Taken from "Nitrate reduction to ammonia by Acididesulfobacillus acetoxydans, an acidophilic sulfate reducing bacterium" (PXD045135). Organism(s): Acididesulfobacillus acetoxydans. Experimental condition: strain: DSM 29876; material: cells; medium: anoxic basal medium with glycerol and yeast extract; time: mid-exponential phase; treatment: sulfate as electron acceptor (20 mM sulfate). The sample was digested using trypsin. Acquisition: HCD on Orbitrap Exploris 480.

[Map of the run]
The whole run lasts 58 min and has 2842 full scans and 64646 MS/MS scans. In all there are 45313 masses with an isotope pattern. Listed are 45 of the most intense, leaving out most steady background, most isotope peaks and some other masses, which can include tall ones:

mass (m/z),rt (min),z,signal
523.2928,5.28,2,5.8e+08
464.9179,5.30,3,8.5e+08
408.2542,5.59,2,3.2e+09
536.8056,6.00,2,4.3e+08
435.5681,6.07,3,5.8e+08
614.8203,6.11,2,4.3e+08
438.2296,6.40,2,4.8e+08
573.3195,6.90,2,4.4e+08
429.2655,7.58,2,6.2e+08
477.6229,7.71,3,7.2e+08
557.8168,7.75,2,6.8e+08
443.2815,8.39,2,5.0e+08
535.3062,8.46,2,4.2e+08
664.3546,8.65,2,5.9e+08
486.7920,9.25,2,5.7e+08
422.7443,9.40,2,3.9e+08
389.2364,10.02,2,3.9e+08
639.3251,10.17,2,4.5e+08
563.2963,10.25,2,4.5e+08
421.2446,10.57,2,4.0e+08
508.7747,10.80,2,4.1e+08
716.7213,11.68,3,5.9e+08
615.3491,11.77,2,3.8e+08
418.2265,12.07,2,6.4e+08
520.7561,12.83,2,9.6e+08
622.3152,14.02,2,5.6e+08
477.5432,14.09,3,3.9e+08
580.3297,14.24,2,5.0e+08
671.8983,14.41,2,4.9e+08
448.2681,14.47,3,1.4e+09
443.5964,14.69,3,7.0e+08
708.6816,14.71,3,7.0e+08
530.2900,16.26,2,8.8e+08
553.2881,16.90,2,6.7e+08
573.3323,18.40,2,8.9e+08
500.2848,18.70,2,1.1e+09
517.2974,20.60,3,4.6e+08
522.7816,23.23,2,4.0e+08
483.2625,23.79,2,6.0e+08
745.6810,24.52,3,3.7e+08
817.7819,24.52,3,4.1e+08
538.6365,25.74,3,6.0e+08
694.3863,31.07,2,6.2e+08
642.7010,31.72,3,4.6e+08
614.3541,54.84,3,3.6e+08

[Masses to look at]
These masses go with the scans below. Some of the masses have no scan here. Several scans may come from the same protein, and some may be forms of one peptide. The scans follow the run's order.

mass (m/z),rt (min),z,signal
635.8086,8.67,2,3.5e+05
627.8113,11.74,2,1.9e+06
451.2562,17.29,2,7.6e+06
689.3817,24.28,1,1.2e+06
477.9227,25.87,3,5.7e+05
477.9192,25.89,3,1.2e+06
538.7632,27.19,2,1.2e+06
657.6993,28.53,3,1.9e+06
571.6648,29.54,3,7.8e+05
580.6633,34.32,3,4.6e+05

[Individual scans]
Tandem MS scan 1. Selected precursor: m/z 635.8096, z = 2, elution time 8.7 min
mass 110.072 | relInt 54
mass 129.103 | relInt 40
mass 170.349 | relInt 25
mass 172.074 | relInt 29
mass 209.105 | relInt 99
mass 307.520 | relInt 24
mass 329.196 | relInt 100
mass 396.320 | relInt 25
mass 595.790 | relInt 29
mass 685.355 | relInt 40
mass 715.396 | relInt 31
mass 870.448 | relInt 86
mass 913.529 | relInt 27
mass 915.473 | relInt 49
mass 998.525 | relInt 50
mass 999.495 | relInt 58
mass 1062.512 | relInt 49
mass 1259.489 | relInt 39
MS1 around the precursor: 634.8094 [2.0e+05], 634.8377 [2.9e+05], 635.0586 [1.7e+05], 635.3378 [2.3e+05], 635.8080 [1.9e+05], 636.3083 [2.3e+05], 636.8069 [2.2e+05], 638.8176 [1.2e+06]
Assignment: AHM(ox)AEAMVPAAR (confidence 90%)
Annotated peaks: 110.072 [imm. H], 209.105 [b2], 715.396 [y7], 915.473 [y9], 1062.512 [y10]

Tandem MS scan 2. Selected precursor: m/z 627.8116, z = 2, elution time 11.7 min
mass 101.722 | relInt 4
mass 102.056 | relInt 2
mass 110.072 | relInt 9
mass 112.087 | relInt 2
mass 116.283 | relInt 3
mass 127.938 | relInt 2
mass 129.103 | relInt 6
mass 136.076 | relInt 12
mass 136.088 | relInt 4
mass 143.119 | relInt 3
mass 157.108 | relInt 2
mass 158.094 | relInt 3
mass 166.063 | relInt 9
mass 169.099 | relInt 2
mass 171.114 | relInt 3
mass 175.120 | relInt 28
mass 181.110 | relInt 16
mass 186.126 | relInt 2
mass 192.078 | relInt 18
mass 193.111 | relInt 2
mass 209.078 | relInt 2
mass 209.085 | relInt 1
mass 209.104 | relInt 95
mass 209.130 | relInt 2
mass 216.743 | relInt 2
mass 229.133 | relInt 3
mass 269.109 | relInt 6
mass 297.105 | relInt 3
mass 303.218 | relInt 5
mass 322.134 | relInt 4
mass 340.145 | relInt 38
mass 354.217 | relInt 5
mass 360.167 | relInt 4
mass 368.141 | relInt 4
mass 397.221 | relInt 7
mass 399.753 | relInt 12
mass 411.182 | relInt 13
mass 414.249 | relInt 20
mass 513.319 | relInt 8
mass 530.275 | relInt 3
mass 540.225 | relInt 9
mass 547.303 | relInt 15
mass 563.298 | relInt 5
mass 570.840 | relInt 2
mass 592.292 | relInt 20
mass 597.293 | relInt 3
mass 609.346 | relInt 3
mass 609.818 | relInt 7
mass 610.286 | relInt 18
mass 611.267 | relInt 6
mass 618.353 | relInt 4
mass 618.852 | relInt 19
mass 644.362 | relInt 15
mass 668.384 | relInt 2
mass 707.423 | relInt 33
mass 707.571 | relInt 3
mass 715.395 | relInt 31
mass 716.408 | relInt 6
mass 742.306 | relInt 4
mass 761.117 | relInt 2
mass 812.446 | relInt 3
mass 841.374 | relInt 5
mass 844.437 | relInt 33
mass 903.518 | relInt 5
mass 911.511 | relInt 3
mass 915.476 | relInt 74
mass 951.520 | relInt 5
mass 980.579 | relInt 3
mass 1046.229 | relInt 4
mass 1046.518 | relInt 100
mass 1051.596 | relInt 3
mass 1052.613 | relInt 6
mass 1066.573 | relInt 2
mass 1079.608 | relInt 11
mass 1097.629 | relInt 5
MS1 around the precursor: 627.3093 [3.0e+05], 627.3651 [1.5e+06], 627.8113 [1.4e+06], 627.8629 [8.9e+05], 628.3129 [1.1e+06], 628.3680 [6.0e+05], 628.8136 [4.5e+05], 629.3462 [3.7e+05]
Relative to scan 1, this peptide measures about 16.00 Da lighter. Recurring here: that scan's b2, y7 and y9. Shifted by that mass: scan 1's y10 to 1046.518.
Assignment: AHMAEAMVPAAR (confidence 99%)
Annotated peaks: 102.056 [imm. E], 110.072 [imm. H], 112.087 [imm. R-NH3], 157.108 [y1-H2O], 158.094 [y1-NH3], 169.099 [int(PA)], 175.120 [y1], 181.110 [a2], 209.104 [b2], 229.133 [y2-NH3], 269.109 [int(HM)], 322.134 [b3-H2O], 340.145 [b3], 397.221 [y4-NH3], 411.182 [b4], 414.249 [y4], 513.319 [y5], 540.225 [b5], 592.292 [y11^2+], 611.267 [b6], 644.362 [y6], 715.395 [y7], 742.306 [b7], 841.374 [b8], 844.437 [y8], 915.476 [y9], 1046.518 [y10]
Looks chimeric with: GLYGRPPAPVAR, 2+, precursor 627.36. Ions: 171.114 [b2], 547.303 [b5], 707.423 [y7], 812.446 [b8], 1079.608 [b11]

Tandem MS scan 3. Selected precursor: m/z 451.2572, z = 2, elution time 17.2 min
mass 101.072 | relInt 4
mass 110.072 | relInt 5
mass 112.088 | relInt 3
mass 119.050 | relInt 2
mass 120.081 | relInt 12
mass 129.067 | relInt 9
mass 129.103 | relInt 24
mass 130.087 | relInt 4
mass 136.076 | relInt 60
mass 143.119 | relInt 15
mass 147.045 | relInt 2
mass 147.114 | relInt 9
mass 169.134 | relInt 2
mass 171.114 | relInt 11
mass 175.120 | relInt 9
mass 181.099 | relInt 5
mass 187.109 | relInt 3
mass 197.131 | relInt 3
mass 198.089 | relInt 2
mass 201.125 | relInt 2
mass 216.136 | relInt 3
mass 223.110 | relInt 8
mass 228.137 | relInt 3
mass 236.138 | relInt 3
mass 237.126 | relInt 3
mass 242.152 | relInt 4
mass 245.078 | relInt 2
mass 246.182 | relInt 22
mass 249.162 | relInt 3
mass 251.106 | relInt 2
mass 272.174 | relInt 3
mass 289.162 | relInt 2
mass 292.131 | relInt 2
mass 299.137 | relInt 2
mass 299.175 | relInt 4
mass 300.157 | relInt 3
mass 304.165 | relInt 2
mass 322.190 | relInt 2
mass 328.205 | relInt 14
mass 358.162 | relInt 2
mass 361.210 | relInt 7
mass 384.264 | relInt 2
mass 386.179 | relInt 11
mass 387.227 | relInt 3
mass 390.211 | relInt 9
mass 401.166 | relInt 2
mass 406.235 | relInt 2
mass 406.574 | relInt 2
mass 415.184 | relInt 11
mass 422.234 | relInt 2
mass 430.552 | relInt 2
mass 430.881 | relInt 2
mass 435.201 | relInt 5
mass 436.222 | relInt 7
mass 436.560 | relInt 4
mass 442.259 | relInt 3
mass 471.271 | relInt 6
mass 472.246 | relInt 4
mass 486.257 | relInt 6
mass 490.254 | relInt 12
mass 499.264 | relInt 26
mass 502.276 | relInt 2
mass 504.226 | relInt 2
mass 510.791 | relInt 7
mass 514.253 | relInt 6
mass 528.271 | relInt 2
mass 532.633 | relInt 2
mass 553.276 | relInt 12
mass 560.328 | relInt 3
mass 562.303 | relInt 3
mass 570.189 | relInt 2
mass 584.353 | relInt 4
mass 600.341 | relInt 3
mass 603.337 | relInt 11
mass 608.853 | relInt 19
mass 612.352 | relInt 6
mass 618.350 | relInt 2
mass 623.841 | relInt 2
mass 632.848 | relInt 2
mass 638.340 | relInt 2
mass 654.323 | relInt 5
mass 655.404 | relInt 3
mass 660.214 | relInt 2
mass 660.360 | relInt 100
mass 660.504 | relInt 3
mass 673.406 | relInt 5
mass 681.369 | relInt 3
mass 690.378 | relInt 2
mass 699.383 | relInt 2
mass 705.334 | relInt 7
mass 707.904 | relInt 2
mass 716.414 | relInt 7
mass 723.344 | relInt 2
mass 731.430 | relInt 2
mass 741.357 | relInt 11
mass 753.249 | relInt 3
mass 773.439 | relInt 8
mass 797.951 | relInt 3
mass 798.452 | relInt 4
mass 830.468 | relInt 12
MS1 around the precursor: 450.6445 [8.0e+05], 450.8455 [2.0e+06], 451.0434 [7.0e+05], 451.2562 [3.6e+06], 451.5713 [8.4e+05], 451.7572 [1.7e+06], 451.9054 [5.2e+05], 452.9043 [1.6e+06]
Assignment: AGIGIEDVK (confidence 99%)
Annotated peaks: 101.072 [a2], 129.067 [b2], 129.103 [y1-H2O], 130.087 [y1-NH3], 147.114 [y1], 228.137 [int(GIG)], 242.152 [b3], 246.182 [y2], 299.175 [b4], 300.157 [int(GIE)], 358.162 [int(IED)], 361.210 [y3], 387.227 [y7^2+], 415.184 [int(GIED)], 472.246 [y4-H2O], 490.254 [y4], 603.337 [y5], 660.360 [y6], 773.439 [y7], 830.468 [y8]
Looks chimeric with: NRDLISTYTNR, 3+, precursor 451.57. Ions: 175.120 [y1], 289.162 [y2], 386.179 [b3], 390.211 [y3], 499.264 [b4], 553.276 [y4], 612.352 [b5], 654.323 [y5], 699.383 [b6], 741.357 [y6]

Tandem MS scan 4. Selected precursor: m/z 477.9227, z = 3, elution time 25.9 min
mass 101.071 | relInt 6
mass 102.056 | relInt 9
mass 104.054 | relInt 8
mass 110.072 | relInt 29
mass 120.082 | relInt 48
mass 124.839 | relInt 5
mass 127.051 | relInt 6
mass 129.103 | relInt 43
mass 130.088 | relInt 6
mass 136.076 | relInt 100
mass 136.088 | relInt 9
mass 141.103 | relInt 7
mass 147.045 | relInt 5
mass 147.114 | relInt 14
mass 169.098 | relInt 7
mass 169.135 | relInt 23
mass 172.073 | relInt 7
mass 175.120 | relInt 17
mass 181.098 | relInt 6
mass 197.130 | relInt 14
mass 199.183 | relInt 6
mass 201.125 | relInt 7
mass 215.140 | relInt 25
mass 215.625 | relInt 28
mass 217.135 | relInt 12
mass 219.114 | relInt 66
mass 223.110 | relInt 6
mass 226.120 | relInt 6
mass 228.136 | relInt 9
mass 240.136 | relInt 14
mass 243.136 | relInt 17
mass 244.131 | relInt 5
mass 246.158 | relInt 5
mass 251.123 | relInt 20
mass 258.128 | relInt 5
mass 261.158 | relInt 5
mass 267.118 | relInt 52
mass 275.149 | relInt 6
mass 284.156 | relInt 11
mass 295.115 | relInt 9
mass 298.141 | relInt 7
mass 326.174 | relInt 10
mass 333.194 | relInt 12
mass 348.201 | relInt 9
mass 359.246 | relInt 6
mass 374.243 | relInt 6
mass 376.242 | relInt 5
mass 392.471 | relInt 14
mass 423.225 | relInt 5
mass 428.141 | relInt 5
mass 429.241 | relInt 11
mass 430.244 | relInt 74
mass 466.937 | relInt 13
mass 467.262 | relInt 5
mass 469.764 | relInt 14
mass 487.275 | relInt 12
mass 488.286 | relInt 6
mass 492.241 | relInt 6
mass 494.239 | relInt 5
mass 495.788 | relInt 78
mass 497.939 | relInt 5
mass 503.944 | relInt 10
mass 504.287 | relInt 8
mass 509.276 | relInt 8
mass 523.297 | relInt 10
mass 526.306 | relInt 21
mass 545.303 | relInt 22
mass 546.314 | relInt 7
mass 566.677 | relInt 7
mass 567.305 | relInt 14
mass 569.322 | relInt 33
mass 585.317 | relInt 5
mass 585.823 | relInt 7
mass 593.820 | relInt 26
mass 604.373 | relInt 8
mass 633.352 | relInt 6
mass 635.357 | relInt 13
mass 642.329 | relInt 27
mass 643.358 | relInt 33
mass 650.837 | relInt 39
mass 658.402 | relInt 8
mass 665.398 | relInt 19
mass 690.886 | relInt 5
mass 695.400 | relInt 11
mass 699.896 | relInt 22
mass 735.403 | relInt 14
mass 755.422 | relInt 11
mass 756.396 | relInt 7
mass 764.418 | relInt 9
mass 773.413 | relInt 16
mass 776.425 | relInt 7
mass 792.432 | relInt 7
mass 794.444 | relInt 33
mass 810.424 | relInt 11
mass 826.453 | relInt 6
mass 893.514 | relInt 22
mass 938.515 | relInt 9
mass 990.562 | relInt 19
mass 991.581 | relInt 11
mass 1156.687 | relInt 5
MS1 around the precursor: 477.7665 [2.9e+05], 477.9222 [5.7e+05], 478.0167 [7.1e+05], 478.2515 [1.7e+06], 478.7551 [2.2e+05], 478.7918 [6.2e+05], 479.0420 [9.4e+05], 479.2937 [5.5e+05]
Assignment: YMFPVEYKINK (confidence 90%)
Annotated peaks: 102.056 [imm. E], 104.054 [imm. M], 120.082 [imm. F], 129.103 [y1-H2O], 130.088 [y1-NH3], 136.076 [imm. Y], 147.114 [y1], 244.131 [y2-NH3], 261.158 [y2], 267.118 [a2], 295.115 [b2], 326.174 [int(PVE)], 374.243 [y3], 487.275 [y8-NH3^2+], 495.788 [y8^2+], 569.322 [y9^2+], 665.398 [y5], 794.444 [y6], 893.514 [y7], 990.562 [y8]

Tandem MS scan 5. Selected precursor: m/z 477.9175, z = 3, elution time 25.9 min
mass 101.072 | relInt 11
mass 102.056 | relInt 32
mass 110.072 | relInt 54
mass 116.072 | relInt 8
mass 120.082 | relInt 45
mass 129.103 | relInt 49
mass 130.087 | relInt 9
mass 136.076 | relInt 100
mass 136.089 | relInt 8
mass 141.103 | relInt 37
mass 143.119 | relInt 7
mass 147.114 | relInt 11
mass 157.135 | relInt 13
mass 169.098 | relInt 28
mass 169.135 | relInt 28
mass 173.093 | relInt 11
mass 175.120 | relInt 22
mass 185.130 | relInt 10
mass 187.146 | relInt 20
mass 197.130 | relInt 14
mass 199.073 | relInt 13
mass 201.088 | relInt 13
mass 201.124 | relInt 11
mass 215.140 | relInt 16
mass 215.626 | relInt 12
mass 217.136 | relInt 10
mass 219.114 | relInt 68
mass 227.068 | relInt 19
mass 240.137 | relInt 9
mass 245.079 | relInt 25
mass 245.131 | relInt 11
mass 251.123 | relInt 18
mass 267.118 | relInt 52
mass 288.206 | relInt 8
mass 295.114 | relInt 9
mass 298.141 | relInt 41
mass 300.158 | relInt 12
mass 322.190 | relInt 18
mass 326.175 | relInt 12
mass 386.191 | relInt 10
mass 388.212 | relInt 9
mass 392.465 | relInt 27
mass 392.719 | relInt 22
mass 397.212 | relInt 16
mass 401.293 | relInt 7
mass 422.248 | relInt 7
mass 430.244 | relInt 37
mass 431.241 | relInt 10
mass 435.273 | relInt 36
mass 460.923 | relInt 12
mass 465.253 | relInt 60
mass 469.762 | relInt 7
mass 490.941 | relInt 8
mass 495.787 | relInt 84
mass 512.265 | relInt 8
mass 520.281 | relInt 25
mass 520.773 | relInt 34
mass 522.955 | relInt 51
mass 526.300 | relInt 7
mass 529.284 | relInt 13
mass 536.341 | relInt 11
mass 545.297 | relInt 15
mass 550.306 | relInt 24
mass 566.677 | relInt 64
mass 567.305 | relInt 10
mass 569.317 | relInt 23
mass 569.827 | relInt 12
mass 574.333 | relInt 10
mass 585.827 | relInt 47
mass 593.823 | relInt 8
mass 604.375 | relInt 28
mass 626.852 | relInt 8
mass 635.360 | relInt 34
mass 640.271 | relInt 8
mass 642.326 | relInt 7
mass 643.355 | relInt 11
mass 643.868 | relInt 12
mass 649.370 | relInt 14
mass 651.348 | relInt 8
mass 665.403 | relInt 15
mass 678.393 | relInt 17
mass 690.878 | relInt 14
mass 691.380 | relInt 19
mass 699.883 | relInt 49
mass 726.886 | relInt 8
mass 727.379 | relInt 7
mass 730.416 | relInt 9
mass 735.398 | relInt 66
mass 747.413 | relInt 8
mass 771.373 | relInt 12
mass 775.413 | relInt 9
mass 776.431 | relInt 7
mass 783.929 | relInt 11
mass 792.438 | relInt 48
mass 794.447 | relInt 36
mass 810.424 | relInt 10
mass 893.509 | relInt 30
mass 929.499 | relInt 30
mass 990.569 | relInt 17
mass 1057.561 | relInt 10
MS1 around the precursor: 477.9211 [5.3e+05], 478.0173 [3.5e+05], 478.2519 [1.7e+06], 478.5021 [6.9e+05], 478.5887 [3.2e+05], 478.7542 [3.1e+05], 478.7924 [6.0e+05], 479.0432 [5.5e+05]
The same precursor as scan 4 and at about the same time. Recurring here: that scan's b2, y1, y5, y6, y7, y8 and y8^2+.
Assignment: YMFPVEYKINK (confidence 99%)
Annotated peaks: 102.056 [imm. E], 120.082 [imm. F], 129.103 [y1-H2O], 130.087 [y1-NH3], 136.076 [imm. Y], 147.114 [y1], 267.118 [a2], 295.114 [b2], 326.175 [int(PVE)], 495.787 [y8^2+], 520.281 [int(VEYK)], 665.403 [y5], 730.416 [int(PVEYKI)], 776.431 [y6-H2O], 794.447 [y6], 893.509 [y7], 990.569 [y8]

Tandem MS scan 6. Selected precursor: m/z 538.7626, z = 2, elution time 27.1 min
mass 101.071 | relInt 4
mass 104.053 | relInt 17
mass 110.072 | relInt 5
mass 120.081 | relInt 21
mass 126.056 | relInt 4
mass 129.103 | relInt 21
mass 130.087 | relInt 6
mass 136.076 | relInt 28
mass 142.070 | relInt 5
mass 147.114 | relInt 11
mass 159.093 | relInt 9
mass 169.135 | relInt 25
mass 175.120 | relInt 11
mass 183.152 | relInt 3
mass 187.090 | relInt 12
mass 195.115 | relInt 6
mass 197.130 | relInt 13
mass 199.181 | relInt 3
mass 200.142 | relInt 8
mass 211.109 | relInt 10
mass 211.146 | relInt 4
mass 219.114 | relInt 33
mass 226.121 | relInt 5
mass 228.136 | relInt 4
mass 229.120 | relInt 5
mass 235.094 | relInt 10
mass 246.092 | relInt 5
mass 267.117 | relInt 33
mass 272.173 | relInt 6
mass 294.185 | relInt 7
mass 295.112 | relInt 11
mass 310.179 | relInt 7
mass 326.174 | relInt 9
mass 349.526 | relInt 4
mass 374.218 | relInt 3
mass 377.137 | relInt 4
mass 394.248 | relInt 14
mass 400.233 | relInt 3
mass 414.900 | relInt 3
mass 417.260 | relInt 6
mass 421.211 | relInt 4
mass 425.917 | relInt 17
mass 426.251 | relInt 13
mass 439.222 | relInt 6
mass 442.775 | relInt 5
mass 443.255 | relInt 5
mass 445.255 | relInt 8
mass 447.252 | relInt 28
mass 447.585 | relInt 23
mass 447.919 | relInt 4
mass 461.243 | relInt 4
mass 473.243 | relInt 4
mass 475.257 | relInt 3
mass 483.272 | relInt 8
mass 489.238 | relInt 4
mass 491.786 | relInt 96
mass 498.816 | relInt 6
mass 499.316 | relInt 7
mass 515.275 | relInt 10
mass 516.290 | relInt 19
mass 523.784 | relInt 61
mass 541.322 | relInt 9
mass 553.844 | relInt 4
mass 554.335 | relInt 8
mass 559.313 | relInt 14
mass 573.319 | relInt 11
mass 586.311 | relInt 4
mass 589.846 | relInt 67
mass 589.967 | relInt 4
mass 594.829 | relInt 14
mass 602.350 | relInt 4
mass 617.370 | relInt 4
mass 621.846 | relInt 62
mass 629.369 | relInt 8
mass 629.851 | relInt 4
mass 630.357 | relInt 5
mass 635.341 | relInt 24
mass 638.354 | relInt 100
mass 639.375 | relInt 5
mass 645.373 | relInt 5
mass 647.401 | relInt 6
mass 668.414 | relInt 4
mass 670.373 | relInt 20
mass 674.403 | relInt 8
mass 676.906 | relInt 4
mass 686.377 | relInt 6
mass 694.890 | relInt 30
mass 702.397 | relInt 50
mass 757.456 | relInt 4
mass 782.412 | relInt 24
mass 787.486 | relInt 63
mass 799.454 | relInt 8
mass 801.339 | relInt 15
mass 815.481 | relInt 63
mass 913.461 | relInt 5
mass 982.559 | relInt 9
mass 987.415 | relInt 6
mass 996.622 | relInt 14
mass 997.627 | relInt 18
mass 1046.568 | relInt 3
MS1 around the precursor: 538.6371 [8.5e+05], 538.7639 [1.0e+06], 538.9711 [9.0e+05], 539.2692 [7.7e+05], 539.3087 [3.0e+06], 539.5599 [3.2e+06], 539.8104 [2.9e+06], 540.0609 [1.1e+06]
Relative to scan 5, the neutral mass is about 355.22 Da lighter. Shared peaks include scan 5's b2 and y1. Moved by the same mass: scan 5's y5 to 310.179 (y2 here), y6 to 439.222 (y3 here), y8 to 635.341 (y5 here).
Assignment: YMFPVEYK (confidence 90%)
Annotated peaks: 104.053 [imm. M], 120.081 [imm. F], 129.103 [y1-H2O], 130.087 [y1-NH3], 136.076 [imm. Y], 147.114 [y1], 267.117 [a2], 295.112 [b2], 310.179 [y2], 421.211 [y3-H2O], 439.222 [y3], 635.341 [y5], 782.412 [y6], 913.461 [y7]
Looks chimeric with: FLREVGLPPVPQM(ox)VFRPR, 4+, precursor 539.31. Ions: 175.120 [y1], 272.173 [y2], 417.260 [b3], 645.373 [b5], 702.397 [b6], 815.481 [b7], 1046.568 [y8]

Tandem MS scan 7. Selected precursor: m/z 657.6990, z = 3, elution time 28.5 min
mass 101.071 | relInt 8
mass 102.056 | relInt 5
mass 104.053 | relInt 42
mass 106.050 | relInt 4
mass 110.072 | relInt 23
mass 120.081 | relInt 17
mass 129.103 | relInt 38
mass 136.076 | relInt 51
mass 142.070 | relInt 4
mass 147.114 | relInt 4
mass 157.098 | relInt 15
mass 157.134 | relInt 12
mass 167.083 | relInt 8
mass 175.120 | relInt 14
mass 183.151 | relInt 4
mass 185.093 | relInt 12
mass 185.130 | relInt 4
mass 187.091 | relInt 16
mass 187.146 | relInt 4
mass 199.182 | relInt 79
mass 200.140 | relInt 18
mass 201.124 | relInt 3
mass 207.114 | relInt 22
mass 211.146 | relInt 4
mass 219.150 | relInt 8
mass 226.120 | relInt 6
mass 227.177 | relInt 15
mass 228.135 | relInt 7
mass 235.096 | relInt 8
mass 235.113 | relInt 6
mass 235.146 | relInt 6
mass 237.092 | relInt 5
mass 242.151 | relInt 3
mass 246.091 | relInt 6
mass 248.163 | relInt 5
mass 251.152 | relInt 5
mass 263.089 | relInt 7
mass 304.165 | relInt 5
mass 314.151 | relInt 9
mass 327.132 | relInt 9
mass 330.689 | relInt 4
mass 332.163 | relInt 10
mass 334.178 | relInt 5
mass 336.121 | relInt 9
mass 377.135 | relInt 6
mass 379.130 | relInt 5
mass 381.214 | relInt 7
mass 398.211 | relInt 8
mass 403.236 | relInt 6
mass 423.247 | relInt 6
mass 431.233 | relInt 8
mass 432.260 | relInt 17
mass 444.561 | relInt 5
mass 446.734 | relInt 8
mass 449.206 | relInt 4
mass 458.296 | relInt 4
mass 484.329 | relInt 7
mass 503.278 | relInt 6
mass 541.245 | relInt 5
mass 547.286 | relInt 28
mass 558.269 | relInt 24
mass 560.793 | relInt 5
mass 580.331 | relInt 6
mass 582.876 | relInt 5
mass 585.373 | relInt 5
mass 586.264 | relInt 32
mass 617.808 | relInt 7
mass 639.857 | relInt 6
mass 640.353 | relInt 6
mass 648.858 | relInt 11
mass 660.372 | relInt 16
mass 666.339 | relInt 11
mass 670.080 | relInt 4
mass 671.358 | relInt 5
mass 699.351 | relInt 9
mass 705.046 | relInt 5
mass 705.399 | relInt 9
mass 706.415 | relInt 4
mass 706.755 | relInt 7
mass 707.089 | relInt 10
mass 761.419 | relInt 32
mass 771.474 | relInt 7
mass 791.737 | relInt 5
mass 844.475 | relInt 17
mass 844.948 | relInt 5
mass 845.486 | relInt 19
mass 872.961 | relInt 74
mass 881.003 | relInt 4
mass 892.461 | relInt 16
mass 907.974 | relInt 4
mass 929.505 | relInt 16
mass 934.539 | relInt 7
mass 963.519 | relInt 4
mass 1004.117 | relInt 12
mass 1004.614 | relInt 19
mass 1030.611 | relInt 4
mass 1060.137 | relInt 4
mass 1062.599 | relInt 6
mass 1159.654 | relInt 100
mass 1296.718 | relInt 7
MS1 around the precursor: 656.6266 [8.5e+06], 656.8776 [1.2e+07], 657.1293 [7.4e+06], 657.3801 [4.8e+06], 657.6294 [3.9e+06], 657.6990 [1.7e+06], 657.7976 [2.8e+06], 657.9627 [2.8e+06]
Assignment: IIGYDLHPQYSVTPLVR (confidence 99%)
Annotated peaks: 101.071 [imm. Q], 110.072 [imm. H], 136.076 [imm. Y], 175.120 [y1], 199.182 [a2], 227.177 [b2], 334.178 [int(IGY)], 336.121 [int(GYD)], 449.206 [int(IGYD)], 484.329 [y4], 580.331 [y10^2+], 585.373 [y5], 639.857 [y11-H2O^2+], 640.353 [y11-NH3^2+], 648.858 [y11^2+], 705.399 [y12^2+], 771.474 [y7], 872.961 [y15^2+], 929.505 [y16^2+], 934.539 [y8], 1062.599 [y9], 1159.654 [y10], 1296.718 [y11]

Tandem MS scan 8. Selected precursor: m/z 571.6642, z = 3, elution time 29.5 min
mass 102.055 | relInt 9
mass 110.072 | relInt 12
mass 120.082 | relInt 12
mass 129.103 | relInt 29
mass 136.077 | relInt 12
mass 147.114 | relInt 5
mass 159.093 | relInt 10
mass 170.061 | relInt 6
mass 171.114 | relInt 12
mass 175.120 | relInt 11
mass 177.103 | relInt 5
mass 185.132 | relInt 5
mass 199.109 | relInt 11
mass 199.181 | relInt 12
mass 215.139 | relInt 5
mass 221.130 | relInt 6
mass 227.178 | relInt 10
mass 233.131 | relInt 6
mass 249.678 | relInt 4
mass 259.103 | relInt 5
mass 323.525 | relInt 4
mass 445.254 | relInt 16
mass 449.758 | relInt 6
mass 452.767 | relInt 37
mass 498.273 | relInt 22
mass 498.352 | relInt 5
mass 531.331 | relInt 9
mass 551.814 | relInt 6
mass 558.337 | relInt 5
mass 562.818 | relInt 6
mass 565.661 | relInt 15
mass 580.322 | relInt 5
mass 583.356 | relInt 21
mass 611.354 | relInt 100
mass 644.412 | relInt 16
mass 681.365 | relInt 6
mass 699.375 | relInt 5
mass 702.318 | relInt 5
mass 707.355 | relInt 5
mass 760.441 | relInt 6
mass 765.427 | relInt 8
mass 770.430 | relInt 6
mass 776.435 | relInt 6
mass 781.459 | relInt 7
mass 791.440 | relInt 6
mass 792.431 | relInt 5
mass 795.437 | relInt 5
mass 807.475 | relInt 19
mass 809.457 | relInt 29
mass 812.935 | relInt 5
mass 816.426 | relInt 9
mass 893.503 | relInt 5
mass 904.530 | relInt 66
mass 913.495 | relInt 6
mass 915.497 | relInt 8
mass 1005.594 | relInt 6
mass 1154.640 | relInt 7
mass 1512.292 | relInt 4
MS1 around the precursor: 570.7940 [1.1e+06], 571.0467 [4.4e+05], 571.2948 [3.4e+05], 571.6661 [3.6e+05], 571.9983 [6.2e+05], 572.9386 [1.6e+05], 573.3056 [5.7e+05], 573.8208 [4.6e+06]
Assignment: (ac)-RIEGIPTPYLDRLK (confidence 99%)
Annotated peaks: 102.055 [imm. E], 129.103 [y1-H2O], 136.077 [imm. Y], 147.114 [y1], 171.114 [int(GI)], 199.109 [int(PT)], 221.130 [b3^2+], 452.767 [y7^2+], 498.273 [b4], 531.331 [y4], 551.814 [y9^2+], 565.661 [prec-H2O^3+], 583.356 [a5], 611.354 [b5], 644.412 [y5], 781.459 [a7], 791.440 [b7-H2O], 792.431 [b7-NH3], 807.475 [y6], 809.457 [b7], 904.530 [y7], 1005.594 [y8]

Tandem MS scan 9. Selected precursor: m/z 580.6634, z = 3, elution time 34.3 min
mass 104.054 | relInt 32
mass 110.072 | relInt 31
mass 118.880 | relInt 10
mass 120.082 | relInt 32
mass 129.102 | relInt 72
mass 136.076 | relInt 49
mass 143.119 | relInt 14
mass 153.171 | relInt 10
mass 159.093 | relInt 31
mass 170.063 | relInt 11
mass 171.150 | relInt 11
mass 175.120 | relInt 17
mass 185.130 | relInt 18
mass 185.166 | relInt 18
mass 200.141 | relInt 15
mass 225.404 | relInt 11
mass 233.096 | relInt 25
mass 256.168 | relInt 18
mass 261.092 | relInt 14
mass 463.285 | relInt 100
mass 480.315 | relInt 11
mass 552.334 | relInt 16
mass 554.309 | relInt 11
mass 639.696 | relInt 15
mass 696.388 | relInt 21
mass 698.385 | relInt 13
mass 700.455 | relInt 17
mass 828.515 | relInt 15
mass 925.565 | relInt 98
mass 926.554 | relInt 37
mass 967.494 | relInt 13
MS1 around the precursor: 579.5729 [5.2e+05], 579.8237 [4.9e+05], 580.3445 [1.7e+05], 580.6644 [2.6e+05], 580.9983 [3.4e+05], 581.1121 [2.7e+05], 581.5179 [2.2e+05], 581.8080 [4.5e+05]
Assignment: MEWALAIPQGINLKR (confidence 90%)
Annotated peaks: 104.054 [imm. M], 159.093 [imm. W], 175.120 [y1], 185.130 [int(AL)], 200.141 [y3-NH3^2+], 233.096 [a2], 256.168 [int(ALA)], 261.092 [b2], 463.285 [y8^2+], 700.455 [y6], 828.515 [y7], 925.565 [y8]

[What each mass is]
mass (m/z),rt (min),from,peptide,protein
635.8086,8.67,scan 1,AHM(ox)AEAMVPAAR,acetyl-CoA C-acetyltransferase (A0A8S0VWQ8)
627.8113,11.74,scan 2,AHMAEAMVPAAR,acetyl-CoA C-acetyltransferase (A0A8S0VWQ8)
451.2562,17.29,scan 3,AGIGIEDVK,acetyl-CoA C-acetyltransferase (A0A8S0VWQ8)
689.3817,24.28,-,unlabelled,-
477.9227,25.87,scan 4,YMFPVEYKINK,acetyl-CoA C-acetyltransferase (A0A8S0VWQ8)
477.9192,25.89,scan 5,YMFPVEYKINK,acetyl-CoA C-acetyltransferase (A0A8S0VWQ8)
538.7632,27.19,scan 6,YMFPVEYK,acetyl-CoA C-acetyltransferase (A0A8S0VWQ8)
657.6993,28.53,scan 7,IIGYDLHPQYSVTPLVR,Carbamoyltransferase (A0A8S0W3G1)
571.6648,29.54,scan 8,(ac)-RIEGIPTPYLDRLK,"Anti-sigma-28 factor, FlgM (A0A8S0X1K0)"
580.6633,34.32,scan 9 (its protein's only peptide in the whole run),MEWALAIPQGINLKR,Uncharacterized protein (A0A8S0XAS5) (rests on one peptide)

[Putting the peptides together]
- Scans 1, 2, 3, 4, 5 and 6: 4 peptides of acetyl-CoA C-acetyltransferase (DEACI_1776, A0A8S0VWQ8). These scans cover residues 202-212, 291-302 and 308-316 of its 397 residues.